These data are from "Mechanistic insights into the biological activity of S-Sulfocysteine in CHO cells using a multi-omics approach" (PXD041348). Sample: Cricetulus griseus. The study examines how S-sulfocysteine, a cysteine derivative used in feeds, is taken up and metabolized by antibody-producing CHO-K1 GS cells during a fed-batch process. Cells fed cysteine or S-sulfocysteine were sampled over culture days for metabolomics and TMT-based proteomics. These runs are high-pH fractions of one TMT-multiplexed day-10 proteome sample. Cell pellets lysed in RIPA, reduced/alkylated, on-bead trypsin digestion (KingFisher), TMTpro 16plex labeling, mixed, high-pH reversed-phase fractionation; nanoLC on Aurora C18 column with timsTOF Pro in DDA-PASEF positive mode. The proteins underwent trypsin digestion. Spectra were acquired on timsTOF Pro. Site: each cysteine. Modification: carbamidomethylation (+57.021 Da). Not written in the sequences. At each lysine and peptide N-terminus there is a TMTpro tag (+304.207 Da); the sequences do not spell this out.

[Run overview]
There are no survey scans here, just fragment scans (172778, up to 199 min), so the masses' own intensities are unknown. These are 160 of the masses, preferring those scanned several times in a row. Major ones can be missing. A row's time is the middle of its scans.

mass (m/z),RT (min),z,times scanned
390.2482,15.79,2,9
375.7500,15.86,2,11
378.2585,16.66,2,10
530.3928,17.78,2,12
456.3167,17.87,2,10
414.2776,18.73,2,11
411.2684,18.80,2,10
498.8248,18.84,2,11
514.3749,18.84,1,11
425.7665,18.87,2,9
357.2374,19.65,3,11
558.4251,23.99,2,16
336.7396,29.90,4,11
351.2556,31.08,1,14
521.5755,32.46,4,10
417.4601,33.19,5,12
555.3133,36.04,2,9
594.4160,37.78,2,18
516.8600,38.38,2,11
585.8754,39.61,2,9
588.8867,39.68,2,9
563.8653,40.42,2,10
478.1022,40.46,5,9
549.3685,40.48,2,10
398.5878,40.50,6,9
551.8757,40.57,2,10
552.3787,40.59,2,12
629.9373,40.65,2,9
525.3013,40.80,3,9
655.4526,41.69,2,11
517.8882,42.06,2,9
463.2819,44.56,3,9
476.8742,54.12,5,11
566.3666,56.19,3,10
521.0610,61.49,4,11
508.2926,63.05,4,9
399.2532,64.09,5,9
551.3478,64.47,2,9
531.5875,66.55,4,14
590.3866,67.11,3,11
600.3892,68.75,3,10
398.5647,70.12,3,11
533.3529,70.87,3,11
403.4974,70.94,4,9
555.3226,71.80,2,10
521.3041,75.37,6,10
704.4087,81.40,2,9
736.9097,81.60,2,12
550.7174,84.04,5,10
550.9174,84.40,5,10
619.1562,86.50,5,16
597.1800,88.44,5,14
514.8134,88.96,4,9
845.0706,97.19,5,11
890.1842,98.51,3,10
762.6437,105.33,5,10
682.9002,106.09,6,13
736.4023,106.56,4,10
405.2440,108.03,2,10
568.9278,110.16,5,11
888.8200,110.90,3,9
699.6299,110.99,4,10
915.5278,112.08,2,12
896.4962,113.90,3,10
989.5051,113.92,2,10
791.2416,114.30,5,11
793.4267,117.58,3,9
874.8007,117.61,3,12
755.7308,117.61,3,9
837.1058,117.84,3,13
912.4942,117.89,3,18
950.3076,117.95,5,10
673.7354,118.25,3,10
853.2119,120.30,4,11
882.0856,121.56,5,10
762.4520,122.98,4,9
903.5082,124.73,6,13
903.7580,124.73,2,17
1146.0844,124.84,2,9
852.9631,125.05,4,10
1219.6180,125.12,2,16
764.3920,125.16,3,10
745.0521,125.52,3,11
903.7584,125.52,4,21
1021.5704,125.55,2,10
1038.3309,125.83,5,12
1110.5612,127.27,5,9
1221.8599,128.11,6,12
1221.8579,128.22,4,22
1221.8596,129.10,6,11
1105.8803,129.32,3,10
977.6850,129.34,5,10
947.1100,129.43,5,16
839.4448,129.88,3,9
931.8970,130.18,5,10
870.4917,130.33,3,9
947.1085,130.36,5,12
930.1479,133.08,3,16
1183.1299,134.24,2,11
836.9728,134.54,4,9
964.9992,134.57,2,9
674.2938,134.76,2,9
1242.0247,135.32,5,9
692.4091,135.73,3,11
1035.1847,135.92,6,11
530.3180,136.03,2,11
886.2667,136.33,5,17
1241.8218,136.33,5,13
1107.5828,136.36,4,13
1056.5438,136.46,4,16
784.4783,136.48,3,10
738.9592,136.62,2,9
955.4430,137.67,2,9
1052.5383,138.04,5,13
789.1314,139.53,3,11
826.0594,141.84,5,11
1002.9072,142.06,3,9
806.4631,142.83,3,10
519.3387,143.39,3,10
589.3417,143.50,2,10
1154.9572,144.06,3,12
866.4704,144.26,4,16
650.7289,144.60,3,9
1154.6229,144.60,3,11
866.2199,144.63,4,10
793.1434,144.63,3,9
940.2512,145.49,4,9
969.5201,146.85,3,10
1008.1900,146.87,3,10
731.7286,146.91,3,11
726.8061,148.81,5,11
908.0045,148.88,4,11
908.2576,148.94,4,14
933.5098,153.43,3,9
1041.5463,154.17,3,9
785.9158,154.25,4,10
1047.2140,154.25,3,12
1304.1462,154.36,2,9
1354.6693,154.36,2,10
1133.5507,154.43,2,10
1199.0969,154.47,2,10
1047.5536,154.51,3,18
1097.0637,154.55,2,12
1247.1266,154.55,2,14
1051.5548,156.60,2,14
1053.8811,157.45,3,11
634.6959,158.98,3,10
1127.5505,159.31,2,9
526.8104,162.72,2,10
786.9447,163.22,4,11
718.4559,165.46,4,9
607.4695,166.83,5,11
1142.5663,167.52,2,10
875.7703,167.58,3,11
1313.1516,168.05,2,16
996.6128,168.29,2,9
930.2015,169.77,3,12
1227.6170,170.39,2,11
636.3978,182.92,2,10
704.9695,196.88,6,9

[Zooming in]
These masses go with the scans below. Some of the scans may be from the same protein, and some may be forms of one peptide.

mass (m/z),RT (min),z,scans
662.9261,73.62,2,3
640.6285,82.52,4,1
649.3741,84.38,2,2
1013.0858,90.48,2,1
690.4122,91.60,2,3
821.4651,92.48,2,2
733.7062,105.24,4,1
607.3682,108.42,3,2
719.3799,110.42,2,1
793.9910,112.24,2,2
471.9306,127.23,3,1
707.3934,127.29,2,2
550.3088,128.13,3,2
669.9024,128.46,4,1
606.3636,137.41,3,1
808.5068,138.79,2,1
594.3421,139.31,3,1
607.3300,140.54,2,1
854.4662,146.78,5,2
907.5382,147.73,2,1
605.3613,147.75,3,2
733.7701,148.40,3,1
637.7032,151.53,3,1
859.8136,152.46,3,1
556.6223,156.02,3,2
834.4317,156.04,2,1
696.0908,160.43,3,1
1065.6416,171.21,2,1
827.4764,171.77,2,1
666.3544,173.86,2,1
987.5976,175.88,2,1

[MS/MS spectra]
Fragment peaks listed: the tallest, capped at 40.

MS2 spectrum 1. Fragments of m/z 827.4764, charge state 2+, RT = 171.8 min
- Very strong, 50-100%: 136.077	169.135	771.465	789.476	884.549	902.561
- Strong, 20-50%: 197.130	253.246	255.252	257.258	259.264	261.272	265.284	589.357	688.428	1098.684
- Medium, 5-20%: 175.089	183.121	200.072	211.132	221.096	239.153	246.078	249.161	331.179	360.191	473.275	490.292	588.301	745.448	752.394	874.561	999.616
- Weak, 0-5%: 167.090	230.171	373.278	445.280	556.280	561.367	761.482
Suggested sequence: ANVVTLPVYLNF (confidence 99%)
Protein: Cytoplasmic dynein 1 heavy chain 1 (Dync1h1, A0A8C2QIZ6)
Labelled peaks: 556.28 y4, 752.39 y6, 490.29 b2, 589.36 b3, 688.43 b4, 789.48 b5, 902.56 b6, 999.62 b7, 1098.68 b8, 771.47 b5-H2O, 884.55 b6-H2O, 561.37 a3, 761.48 a5, 874.56 a6, 360.19 int(PVY), 473.28 int(LPVY), 136.08 imm. Y

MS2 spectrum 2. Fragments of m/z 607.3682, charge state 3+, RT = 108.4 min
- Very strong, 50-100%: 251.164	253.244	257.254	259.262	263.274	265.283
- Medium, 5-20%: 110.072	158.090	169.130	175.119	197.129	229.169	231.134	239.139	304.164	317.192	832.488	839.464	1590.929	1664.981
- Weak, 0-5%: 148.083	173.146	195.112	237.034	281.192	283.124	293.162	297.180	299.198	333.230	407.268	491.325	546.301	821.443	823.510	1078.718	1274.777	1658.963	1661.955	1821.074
Suggested sequence: LKMPPVLEER (confidence 90%)
Protein: 28S ribosomal protein S22, mitochondrial (Mrps22, G3GSW2)
Labelled peaks: 175.12 y1, 304.16 y2, 839.46 y7, 491.33 b3++, 158.09 y1-NH3, 821.44 y7-H2O

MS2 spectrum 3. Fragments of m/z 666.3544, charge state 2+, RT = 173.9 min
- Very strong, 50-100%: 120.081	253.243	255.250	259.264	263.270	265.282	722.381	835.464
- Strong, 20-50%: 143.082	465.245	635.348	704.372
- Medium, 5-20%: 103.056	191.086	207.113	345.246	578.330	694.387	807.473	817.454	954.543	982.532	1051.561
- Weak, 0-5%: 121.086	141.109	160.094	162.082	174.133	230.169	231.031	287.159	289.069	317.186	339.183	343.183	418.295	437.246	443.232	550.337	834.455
Suggested sequence: CLGSLFSML (confidence 99%)
Protein: Cytoplasmic dynein 1 heavy chain 1 (Dync1h1, A0A8C2QIZ6)
Labelled peaks: 465.25 b1, 578.33 b2, 635.35 b3, 722.38 b4, 835.46 b5, 982.53 b6, 704.37 b4-H2O, 817.45 b5-H2O, 1051.56 b7-H2O, 437.25 a1, 550.34 a2, 694.39 a4, 807.47 a5, 954.54 a6, 120.08 imm. F, 121.09 imm. F M+1

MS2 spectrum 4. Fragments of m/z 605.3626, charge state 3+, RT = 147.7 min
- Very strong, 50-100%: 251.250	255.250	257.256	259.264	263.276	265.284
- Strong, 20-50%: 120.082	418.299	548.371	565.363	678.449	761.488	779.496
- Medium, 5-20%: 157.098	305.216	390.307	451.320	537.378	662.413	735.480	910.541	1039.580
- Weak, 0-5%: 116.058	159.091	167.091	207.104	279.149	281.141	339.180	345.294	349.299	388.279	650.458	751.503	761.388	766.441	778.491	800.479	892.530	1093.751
Suggested sequence: LFLTMEINPK (confidence 99%)
Protein: Cytoplasmic dynein 1 heavy chain 1 (Dync1h1, A0A8C2QIZ6)
Labelled peaks: 451.32 y1, 548.37 y2, 662.41 y3, 418.30 b1, 565.36 b2, 678.45 b3, 779.50 b4, 910.54 b5, 1039.58 b6, 761.49 b4-H2O, 892.53 b5-H2O, 390.31 a1, 650.46 a3, 751.50 a4, 120.08 imm. F, 305.22 intact tag

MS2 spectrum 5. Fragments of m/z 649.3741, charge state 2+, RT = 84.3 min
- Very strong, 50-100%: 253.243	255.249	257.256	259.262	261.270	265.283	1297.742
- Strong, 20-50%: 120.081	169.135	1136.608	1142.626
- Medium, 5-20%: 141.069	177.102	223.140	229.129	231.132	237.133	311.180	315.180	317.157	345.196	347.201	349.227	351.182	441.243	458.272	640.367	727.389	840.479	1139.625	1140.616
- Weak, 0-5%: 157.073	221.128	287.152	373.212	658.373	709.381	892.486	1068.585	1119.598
Suggested sequence: TFSSIPVSR (confidence 90%)
Protein: Cytoplasmic dynein 1 heavy chain 1 (Dync1h1, A0A8C2QIZ6)
Labelled peaks: 458.27 y4, 373.21 y7++, 892.49 y8, 640.37 b3, 727.39 b4, 840.48 b5, 441.24 y4-NH3, 221.13 y4-NH3++, 709.38 b4-H2O, 1297.74 prec, 120.08 imm. F

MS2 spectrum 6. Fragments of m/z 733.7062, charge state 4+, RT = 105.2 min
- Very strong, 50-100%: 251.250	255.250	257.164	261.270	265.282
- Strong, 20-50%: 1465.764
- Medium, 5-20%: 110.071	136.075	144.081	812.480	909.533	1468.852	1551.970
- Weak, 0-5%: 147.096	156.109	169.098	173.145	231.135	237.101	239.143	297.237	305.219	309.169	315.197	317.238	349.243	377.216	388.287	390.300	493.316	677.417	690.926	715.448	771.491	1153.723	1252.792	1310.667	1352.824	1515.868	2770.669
Suggested sequence: TFKPAVQPLKPPTYK (confidence 90%)
Protein: 28S ribosomal protein S22, mitochondrial (Mrps22, G3GSW2)
Labelled peaks: 812.48 y4, 909.53 y5, 1551.97 y8, 493.32 b3++, 1153.72 b5, 1252.79 b6, 690.93 b7++, 136.08 imm. Y

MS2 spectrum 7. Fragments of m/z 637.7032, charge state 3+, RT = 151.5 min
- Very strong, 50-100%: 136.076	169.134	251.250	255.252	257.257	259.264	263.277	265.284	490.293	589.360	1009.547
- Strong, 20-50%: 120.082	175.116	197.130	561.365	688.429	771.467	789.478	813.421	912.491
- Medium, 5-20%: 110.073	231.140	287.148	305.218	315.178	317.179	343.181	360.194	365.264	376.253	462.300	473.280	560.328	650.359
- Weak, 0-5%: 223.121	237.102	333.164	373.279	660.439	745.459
Compared with scan 1, this peptide measures about 257.15 Da heavier. The peaks in common include that scan's b2, b3, b4 and b5. Shifted by that mass: scan 1's y4 to 813.42 (y6 here), y6 to 1009.55 (y8 here).
Suggested sequence: ANVVTLPVYLNFTR (confidence 99%)
Protein: Cytoplasmic dynein 1 heavy chain 1 (Dync1h1, A0A8C2QIZ6)
Labelled peaks: 175.12 y1, 650.36 y5, 813.42 y6, 912.49 y7, 1009.55 y8, 376.25 b1, 490.29 b2, 589.36 b3, 688.43 b4, 789.48 b5, 771.47 b5-H2O, 462.30 a2, 561.37 a3, 660.44 a4, 169.13 int(PV-CO), 197.13 int(PV), 120.08 imm. F, 136.08 imm. Y

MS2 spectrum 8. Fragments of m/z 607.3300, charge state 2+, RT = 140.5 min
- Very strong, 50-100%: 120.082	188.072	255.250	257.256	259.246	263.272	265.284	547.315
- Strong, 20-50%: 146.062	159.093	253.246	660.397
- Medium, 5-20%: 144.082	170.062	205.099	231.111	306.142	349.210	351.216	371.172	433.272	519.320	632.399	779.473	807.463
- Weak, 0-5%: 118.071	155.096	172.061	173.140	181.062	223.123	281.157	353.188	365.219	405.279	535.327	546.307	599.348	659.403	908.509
Suggested sequence: QNLFTTW (confidence 98%)
Protein: Cytoplasmic dynein 1 heavy chain 1 (Dync1h1, A0A8C2QIZ6)
Labelled peaks: 205.10 y1, 306.14 y2, 433.27 b1, 547.32 b2, 660.40 b3, 807.46 b4, 908.51 b5, 405.28 a1, 519.32 a2, 632.40 a3, 779.47 a4, 120.08 imm. F, 159.09 imm. W

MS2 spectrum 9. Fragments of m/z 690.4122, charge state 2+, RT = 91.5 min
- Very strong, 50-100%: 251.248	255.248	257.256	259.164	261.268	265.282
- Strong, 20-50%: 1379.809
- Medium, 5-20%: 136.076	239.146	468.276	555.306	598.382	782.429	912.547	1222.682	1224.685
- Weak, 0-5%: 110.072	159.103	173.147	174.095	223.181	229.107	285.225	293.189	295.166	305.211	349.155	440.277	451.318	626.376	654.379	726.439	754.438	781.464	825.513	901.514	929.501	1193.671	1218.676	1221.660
Suggested sequence: unknown

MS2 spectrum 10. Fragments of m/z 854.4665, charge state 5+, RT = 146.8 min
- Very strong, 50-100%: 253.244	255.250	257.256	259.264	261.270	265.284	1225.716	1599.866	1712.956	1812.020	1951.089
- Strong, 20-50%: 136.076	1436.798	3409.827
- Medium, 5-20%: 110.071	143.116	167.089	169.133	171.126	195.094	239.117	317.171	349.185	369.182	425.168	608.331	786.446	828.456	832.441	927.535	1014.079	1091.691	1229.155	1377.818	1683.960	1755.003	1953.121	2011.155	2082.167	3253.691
Suggested sequence: MDLEKPNYIVPDYMPVVYDKLPQPPTHR (confidence 90%)
Protein: Cytoplasmic dynein 1 heavy chain 1 (Dync1h1, A0A8C2QIZ6)
Labelled peaks: 832.44 y7, 1377.82 y9, 828.46 y11++, 1755.00 y12, 927.54 y13++, 1951.09 y14, 2082.17 y15, 1229.16 y18++, 1225.72 b5, 1436.80 b7, 1599.87 b8, 1712.96 b9, 1812.02 b10, 110.07 imm. H, 136.08 imm. Y

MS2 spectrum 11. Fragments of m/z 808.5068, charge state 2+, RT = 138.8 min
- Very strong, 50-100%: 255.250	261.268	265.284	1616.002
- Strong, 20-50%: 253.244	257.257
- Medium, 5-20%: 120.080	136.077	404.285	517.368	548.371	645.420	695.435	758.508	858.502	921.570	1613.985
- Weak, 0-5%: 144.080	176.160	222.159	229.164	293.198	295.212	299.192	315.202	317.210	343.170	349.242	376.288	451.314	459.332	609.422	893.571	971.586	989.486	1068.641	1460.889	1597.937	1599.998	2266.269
Suggested sequence: VIQIYFPK (confidence 99%)
Protein: 28S ribosomal protein S22, mitochondrial (Mrps22, G3GSW2)
Labelled peaks: 451.31 y1, 548.37 y2, 695.44 y3, 858.50 y4, 971.59 y5, 404.29 b1, 517.37 b2, 645.42 b3, 758.51 b4, 921.57 b5, 1068.64 b6, 376.29 a1, 893.57 a5, 1616.00 prec, 120.08 imm. F, 136.08 imm. Y

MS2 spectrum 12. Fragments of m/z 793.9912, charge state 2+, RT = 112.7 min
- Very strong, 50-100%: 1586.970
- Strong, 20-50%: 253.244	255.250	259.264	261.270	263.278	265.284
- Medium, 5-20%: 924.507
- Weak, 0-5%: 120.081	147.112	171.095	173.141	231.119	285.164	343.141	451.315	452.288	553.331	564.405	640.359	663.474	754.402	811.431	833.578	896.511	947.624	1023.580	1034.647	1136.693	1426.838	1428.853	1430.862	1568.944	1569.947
Suggested sequence: FTSNGLVIK (confidence 90%)
Protein: Cytoplasmic dynein 1 heavy chain 1 (Dync1h1, A0A8C2QIZ6)
Labelled peaks: 451.32 y1, 564.41 y2, 663.47 y3, 833.58 y5, 947.62 y6, 1034.65 y7, 452.29 b1, 553.33 b2, 640.36 b3, 754.40 b4, 811.43 b5, 924.51 b6, 1023.58 b7, 896.51 a6, 1586.97 prec, 120.08 imm. F

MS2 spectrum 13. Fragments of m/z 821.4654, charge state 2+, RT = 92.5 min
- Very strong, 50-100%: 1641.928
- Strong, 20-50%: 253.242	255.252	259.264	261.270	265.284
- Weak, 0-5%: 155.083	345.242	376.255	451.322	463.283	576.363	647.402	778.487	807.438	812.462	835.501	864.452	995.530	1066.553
Suggested sequence: ASLACGPMVK (confidence 90%)
Protein: Cytoplasmic dynein 1 heavy chain 1 (Dync1h1, A0A8C2QIZ6)
Labelled peaks: 451.32 y1, 778.49 y4, 835.50 y5, 995.53 y6, 1066.55 y7, 376.26 b1, 463.28 b2, 576.36 b3, 647.40 b4, 807.44 b5, 864.45 b6, 812.46 prec-H2O++, 1641.93 prec

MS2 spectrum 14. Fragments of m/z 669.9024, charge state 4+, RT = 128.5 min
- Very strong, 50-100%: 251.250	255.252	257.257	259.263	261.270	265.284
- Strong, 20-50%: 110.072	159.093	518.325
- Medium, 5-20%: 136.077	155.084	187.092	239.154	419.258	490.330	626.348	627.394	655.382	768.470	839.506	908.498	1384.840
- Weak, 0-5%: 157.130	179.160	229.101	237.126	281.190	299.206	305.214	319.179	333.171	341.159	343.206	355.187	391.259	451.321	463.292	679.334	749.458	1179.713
Suggested sequence: NVHLAPGWLMQLEKK (confidence 99%)
Protein: Cytoplasmic dynein 1 heavy chain 1 (Dync1h1, A0A8C2QIZ6)
Labelled peaks: 451.32 y1, 1384.84 y6, 749.46 y7++, 419.26 b1, 518.33 b2, 655.38 b3, 768.47 b4, 839.51 b5, 391.26 a1, 490.33 a2, 627.39 a3, 341.16 int(PGW), 110.07 imm. H, 159.09 imm. W, 305.21 intact tag

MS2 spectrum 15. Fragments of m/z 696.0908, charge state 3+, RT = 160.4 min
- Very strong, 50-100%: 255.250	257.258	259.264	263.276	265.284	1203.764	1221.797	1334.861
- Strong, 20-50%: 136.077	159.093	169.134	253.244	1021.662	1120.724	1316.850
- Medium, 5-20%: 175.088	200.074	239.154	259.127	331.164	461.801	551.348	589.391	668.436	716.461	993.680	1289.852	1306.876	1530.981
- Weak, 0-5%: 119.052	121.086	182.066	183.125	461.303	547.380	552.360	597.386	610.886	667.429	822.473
Relative to scan 1, this peptide measures about 432.31 Da heavier. Moved by the same mass: that scan's b3 to 1021.66 (b4 here), b4 to 1120.72 (b5 here), b6 to 1334.86 (b7 here), b8 to 1530.98 (b9 here).
Suggested sequence: KANVVTLPVYLNF (confidence 99%)
Protein: Cytoplasmic dynein 1 heavy chain 1 (Dync1h1, A0A8C2QIZ6)
Labelled peaks: 461.80 b3++, 1021.66 b4, 1120.72 b5, 1334.86 b7, 716.46 b8++, 1530.98 b9, 552.36 b5-NH3++, 1203.76 b6-H2O, 1316.85 b7-H2O, 136.08 imm. Y

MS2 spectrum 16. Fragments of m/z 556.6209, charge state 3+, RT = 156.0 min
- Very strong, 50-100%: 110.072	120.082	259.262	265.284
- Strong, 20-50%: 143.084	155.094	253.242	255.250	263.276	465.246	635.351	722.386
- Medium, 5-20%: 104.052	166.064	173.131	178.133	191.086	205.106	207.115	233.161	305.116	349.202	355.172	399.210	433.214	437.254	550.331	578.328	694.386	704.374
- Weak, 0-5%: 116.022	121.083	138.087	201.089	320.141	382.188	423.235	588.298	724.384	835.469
Against scan 3, the neutral mass is about 336.15 Da heavier. The peaks in common include scan 3's b1, b2, b3, b4 and b5.
Suggested sequence: CLGSLFSMLHQA (confidence 98%)
Protein: Cytoplasmic dynein 1 heavy chain 1 (Dync1h1, A0A8C2QIZ6)
Labelled peaks: 355.17 y3, 465.25 b1, 578.33 b2, 635.35 b3, 722.39 b4, 835.47 b5, 201.09 y2-NH3, 704.37 b4-H2O, 437.25 a1, 550.33 a2, 694.39 a4, 382.19 int(MLH), 104.05 imm. M, 110.07 imm. H, 120.08 imm. F

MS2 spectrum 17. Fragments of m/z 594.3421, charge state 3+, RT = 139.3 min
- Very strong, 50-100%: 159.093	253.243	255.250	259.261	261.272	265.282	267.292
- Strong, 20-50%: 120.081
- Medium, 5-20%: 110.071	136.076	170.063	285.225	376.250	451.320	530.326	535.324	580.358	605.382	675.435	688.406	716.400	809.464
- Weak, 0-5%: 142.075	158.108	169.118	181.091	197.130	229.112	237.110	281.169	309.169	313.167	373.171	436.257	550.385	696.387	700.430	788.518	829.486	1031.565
Suggested sequence: APGWLMQLEK (confidence 60%)
Protein: Cytoplasmic dynein 1 heavy chain 1 (Dync1h1, A0A8C2QIZ6), if the peptide is right
Labelled peaks: 451.32 y1, 580.36 y2, 376.25 b1, 530.33 b3, 716.40 b4, 829.49 b5, 675.44 y3-H2O, 688.41 a4, 159.09 imm. W

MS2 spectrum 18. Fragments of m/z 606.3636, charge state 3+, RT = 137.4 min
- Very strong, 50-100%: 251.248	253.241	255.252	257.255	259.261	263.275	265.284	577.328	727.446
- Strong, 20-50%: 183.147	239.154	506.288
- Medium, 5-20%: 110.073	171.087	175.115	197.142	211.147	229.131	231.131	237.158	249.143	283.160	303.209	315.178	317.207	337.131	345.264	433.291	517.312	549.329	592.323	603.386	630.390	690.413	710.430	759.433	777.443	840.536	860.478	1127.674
Suggested sequence: SNAISTVLPLTQLR (confidence 99%)
Protein: Cytoplasmic dynein 1 heavy chain 1 (Dync1h1, A0A8C2QIZ6)
Labelled peaks: 517.31 y4, 630.39 y5, 727.45 y6, 840.54 y7, 1127.67 y10, 506.29 b2, 577.33 b3, 690.41 b4, 777.44 b5, 710.43 y6-NH3, 759.43 b5-H2O, 860.48 b6-H2O, 549.33 a3

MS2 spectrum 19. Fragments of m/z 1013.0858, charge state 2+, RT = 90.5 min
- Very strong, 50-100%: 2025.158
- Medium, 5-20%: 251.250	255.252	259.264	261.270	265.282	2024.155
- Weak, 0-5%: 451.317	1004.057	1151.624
Suggested sequence: QLQSISQAAASGGAK (confidence 60%)
Protein: Cytoplasmic dynein 1 heavy chain 1 (Dync1h1, A0A8C2QIZ6), if the peptide is right
Labelled peaks: 451.32 y1, 1151.62 y10, 2025.16 prec

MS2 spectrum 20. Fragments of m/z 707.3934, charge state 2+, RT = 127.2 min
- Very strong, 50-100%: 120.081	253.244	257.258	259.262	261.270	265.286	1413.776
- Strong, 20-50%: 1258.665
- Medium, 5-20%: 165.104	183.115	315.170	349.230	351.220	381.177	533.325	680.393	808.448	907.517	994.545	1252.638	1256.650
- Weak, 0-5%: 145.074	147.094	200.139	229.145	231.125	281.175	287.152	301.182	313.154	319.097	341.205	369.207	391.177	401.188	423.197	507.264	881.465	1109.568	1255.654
Suggested sequence: DLFQVAFNR (confidence 99%)
Protein: Cytoplasmic dynein 1 heavy chain 1 (Dync1h1, A0A8C2QIZ6)
Labelled peaks: 507.26 y4, 881.47 y7, 994.55 y8, 533.33 b2, 680.39 b3, 808.45 b4, 907.52 b5, 1413.78 prec, 120.08 imm. F

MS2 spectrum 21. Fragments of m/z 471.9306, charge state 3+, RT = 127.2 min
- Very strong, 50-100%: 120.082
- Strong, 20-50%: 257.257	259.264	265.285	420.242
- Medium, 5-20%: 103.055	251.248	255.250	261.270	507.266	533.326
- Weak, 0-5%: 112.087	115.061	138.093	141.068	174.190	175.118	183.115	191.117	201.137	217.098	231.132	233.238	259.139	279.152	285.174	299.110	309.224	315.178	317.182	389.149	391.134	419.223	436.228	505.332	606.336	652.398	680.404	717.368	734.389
Same neutral mass as scan 20, in a different charge state and at about the same time. The peaks in common include that scan's b2, b3 and y4.
Suggested sequence: DLFQVAFNR (confidence 99%)
Protein: Cytoplasmic dynein 1 heavy chain 1 (Dync1h1, A0A8C2QIZ6)
Labelled peaks: 175.12 y1, 436.23 y3, 507.27 y4, 606.34 y5, 734.39 y6, 420.24 b1, 533.33 b2, 680.40 b3, 717.37 y6-NH3, 505.33 a2, 652.40 a3, 112.09 imm. R-NH3, 120.08 imm. F

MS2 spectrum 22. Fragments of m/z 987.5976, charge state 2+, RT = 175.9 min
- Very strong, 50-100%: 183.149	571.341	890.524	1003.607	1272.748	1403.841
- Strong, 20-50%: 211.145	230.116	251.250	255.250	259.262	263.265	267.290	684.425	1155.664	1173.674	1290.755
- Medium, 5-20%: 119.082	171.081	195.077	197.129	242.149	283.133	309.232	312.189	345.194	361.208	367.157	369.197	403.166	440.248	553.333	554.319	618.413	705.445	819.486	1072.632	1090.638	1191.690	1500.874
Suggested sequence: LSLSNAISTVLPLTQL (confidence 99%)
Protein: Cytoplasmic dynein 1 heavy chain 1 (Dync1h1, A0A8C2QIZ6)
Labelled peaks: 361.21 y3, 571.34 y5, 684.43 y6, 618.41 b3, 705.45 b4, 819.49 b5, 890.52 b6, 1003.61 b7, 1090.64 b8, 1191.69 b9, 1290.76 b10, 1403.84 b11, 242.15 y2-H2O, 553.33 y5-H2O, 554.32 y5-NH3, 1072.63 b8-H2O, 1173.67 b9-H2O, 1272.75 b10-H2O, 183.15 int(LP-CO), 211.15 int(LP), 312.19 int(PLT), 440.25 int(PLTQ)

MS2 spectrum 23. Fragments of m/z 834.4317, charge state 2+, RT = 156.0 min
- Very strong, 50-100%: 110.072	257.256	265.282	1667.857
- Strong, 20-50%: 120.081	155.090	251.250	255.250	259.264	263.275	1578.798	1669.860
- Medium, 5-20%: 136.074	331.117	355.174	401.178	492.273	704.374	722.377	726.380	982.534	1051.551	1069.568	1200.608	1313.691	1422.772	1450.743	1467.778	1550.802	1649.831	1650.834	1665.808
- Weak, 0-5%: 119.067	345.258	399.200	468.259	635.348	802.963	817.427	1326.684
The same neutral mass as scan 16, at another charge and at about the same time. The peaks in common include that scan's b3, b4 and y3.
Suggested sequence: CLGSLFSMLHQA (confidence 99%)
Protein: Cytoplasmic dynein 1 heavy chain 1 (Dync1h1, A0A8C2QIZ6)
Labelled peaks: 355.17 y3, 468.26 y4, 635.35 b3, 722.38 b4, 982.53 b6, 1069.57 b7, 1200.61 b8, 1313.69 b9, 1450.74 b10, 1578.80 b11, 704.37 b4-H2O, 1051.55 b7-H2O, 1667.86 prec, 110.07 imm. H, 120.08 imm. F

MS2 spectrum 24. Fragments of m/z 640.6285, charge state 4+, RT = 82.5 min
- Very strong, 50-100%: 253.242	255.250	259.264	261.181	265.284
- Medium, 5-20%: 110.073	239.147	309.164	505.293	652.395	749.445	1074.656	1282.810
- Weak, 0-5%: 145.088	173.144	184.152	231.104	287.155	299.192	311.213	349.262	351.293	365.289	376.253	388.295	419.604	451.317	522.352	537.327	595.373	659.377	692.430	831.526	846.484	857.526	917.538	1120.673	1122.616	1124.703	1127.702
Suggested sequence: AEHKPLVLCGPPGSGK (confidence 90%)
Protein: Cytoplasmic dynein 1 heavy chain 1 (Dync1h1, A0A8C2QIZ6)
Labelled peaks: 451.32 y1, 595.37 y3, 652.40 y4, 749.45 y5, 846.48 y6, 376.25 b1, 505.29 b2, 1074.66 b4, 692.43 b7++, 110.07 imm. H

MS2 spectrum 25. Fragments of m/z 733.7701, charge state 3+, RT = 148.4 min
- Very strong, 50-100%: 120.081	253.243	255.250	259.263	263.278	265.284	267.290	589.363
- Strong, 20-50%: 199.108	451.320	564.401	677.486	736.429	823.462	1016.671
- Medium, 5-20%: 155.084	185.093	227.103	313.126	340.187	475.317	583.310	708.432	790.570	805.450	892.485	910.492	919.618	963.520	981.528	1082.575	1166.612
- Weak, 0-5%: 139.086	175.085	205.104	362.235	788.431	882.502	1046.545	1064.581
Suggested sequence: GLNFSSATTPELLLK (confidence 99%)
Protein: Cytoplasmic dynein 1 heavy chain 1 (Dync1h1, A0A8C2QIZ6)
Labelled peaks: 451.32 y1, 564.40 y2, 677.49 y3, 790.57 y4, 919.62 y5, 1016.67 y6, 362.24 b1, 475.32 b2, 589.36 b3, 736.43 b4, 823.46 b5, 910.49 b6, 981.53 b7, 1082.58 b8, 805.45 b5-H2O, 892.49 b6-H2O, 963.52 b7-H2O, 708.43 a4, 882.50 a6, 199.11 int(TP), 227.10 int(PE), 340.19 int(PEL), 120.08 imm. F

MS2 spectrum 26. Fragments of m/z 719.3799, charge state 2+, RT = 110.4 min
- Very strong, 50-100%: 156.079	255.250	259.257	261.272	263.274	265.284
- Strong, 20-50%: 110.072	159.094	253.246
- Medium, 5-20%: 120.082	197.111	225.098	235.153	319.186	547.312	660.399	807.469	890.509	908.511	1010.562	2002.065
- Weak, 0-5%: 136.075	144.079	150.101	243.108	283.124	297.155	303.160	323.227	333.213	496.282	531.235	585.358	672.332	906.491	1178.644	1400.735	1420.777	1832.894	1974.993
Relative to scan 8, this peptide measures about 224.10 Da heavier. Recurring here: scan 8's b2, b3, b4 and b5.
Suggested sequence: QNLFTTWSH (confidence 99%)
Protein: Cytoplasmic dynein 1 heavy chain 1 (Dync1h1, A0A8C2QIZ6)
Labelled peaks: 156.08 y1, 243.11 y2, 547.31 b2, 660.40 b3, 807.47 b4, 908.51 b5, 225.10 y2-H2O, 890.51 b5-H2O, 110.07 imm. H, 120.08 imm. F, 159.09 imm. W

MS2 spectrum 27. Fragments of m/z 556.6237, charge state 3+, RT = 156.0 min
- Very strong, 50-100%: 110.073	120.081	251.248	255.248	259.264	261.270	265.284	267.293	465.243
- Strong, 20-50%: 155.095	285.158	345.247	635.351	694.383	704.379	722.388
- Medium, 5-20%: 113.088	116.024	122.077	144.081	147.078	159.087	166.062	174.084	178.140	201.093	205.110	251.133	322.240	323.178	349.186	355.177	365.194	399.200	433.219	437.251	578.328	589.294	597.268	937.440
Suggested sequence: CLGSLFSMLHQA (confidence 45%)
Protein: Cytoplasmic dynein 1 heavy chain 1 (Dync1h1, A0A8C2QIZ6), if the peptide is right
Labelled peaks: 355.18 y3, 465.24 b1, 578.33 b2, 635.35 b3, 722.39 b4, 704.38 b4-H2O, 437.25 a1, 110.07 imm. H, 120.08 imm. F

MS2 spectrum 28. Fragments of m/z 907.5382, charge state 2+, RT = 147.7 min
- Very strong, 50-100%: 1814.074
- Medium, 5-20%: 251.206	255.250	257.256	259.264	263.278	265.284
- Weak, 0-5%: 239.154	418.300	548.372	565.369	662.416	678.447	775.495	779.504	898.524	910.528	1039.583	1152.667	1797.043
The same neutral mass as scan 4, at another charge and at about the same time. Recurring here: that scan's b1, b2, b3, b4, b5, b6, y2 and y3.
Suggested sequence: LFLTMEINPK (confidence 90%)
Protein: Cytoplasmic dynein 1 heavy chain 1 (Dync1h1, A0A8C2QIZ6)
Labelled peaks: 548.37 y2, 662.42 y3, 775.50 y4, 418.30 b1, 565.37 b2, 678.45 b3, 779.50 b4, 910.53 b5, 1039.58 b6, 1152.67 b7, 898.52 prec-H2O++, 1814.07 prec

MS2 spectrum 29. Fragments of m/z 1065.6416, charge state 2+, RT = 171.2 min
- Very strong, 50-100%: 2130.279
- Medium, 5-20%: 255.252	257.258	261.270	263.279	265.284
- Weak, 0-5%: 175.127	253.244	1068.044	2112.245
Suggested sequence: LSLSNAISTVLPLTQLR (confidence 60%)
Protein: Cytoplasmic dynein 1 heavy chain 1 (Dync1h1, A0A8C2QIZ6), if the peptide is right
Labelled peaks: 2130.28 prec

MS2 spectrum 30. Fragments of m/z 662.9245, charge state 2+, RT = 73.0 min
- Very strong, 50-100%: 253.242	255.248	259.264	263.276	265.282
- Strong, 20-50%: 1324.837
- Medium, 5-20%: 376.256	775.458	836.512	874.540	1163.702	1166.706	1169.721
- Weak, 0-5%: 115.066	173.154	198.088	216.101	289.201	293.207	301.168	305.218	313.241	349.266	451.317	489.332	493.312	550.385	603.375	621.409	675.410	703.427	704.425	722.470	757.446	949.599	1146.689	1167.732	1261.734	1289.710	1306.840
Suggested sequence: AINTAVK (confidence 90%)
Protein: Cytoplasmic dynein 1 heavy chain 1 (Dync1h1, A0A8C2QIZ6)
Labelled peaks: 451.32 y1, 550.39 y2, 722.47 y4, 836.51 y5, 949.60 y6, 489.33 b2, 603.38 b3, 704.43 b4, 775.46 b5, 757.45 b5-H2O, 1324.84 prec

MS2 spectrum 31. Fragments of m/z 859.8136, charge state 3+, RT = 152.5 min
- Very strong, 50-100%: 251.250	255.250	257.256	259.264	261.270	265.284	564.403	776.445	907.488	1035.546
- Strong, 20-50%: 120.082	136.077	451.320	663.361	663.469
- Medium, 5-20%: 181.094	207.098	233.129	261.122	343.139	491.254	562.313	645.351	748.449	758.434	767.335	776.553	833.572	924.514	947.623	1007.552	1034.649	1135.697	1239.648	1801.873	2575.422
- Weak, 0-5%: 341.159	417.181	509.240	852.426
Relative to scan 12, this peptide measures about 990.45 Da heavier. Shared peaks include that scan's y1, y2, y3, y5, y6 and y7. Moved by the same mass: scan 12's b5 to 1801.87 (b14 here).
Suggested sequence: DAATIMQPYFTSNGLVIK (confidence 99%)
Protein: Cytoplasmic dynein 1 heavy chain 1 (Dync1h1, A0A8C2QIZ6)
Labelled peaks: 451.32 y1, 564.40 y2, 663.47 y3, 776.55 y4, 833.57 y5, 947.62 y6, 1034.65 y7, 1135.70 y8, 562.31 b3, 663.36 b4, 776.45 b5, 907.49 b6, 1035.55 b7, 1801.87 b14, 645.35 b4-H2O, 758.43 b5-H2O, 748.45 a5, 1007.55 a7, 233.13 int(PY-CO), 261.12 int(PY), 509.24 int(PYFT), 120.08 imm. F, 136.08 imm. Y

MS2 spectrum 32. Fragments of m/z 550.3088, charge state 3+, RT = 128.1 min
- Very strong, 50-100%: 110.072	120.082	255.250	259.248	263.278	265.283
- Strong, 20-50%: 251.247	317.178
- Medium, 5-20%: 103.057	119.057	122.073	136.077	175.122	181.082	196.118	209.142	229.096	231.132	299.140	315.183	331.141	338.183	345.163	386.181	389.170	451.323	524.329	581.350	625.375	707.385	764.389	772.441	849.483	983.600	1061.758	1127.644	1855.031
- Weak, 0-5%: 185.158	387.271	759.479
Suggested sequence: WTDGLFTHVLR (confidence 90%)
Protein: Cytoplasmic dynein 1 heavy chain 1 (Dync1h1, A0A8C2QIZ6)
Labelled peaks: 175.12 y1, 387.27 y3, 524.33 y4, 625.38 y5, 772.44 y6, 764.39 b4, 338.18 int(THV), 386.18 int(FTH), 110.07 imm. H, 120.08 imm. F

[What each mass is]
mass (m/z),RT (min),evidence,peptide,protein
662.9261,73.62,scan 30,AINTAVK,Dync1h1
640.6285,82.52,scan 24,AEHKPLVLCGPPGSGK,Dync1h1
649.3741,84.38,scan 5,TFSSIPVSR,Dync1h1
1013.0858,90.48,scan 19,QLQSISQAAASGGAK (uncertain),"Dync1h1, if the peptide is right"
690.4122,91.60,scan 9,unknown,-
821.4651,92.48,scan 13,ASLACGPMVK,Dync1h1
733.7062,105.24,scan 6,TFKPAVQPLKPPTYK,Mrps22
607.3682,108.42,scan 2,LKMPPVLEER,Mrps22
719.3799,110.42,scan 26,QNLFTTWSH,Dync1h1
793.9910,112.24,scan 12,FTSNGLVIK,Dync1h1
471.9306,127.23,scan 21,DLFQVAFNR,Dync1h1
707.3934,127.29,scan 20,DLFQVAFNR,Dync1h1
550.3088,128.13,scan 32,WTDGLFTHVLR,Dync1h1
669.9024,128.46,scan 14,NVHLAPGWLMQLEKK,Dync1h1
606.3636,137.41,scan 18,SNAISTVLPLTQLR,Dync1h1
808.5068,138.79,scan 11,VIQIYFPK,Mrps22
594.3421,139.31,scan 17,APGWLMQLEK (uncertain),"Dync1h1, if the peptide is right"
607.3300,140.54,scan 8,QNLFTTW,Dync1h1
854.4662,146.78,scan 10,MDLEKPNYIVPDYMPVVYDKLPQPPTHR,Dync1h1
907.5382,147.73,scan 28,LFLTMEINPK,Dync1h1
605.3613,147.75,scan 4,LFLTMEINPK,Dync1h1
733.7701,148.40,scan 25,GLNFSSATTPELLLK,Dync1h1
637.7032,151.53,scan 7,ANVVTLPVYLNFTR,Dync1h1
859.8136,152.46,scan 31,DAATIMQPYFTSNGLVIK,Dync1h1
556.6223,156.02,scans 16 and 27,CLGSLFSMLHQA,Dync1h1
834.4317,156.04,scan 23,CLGSLFSMLHQA,Dync1h1
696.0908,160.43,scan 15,KANVVTLPVYLNF,Dync1h1
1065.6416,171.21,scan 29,LSLSNAISTVLPLTQLR (uncertain),"Dync1h1, if the peptide is right"
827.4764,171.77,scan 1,ANVVTLPVYLNF,Dync1h1
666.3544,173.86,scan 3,CLGSLFSML,Dync1h1
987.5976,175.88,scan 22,LSLSNAISTVLPLTQL,Dync1h1

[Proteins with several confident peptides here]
- Scans 1, 3, 4, 5, 7, 8, 10, 12, 13, 14, 15, 16, 18, 20, 21, 22, 23, 24, 25, 26, 28, 30, 31 and 32: 21 peptides of Cytoplasmic dynein 1 heavy chain 1 (Dync1h1, A0A8C2QIZ6). These scans cover residues 2279-2289, 2422-2439, 2458-2469, 2590-2605, 2623-2637, 3117-3144, 3389-3398, 3530-3538, 3866-3874, 4087-4093, 4102-4116, 4128-4137, 4164-4172, 4579-4595 and 4605-4619 of its 4650 residues. Scans 17, 19, 27 and 29 may belong here too.
- Scans 2, 6 and 11: 3 peptides of 28S ribosomal protein S22, mitochondrial (Mrps22, G3GSW2). These scans cover residues 89-103, 125-134 and 191-198 of its 359 residues.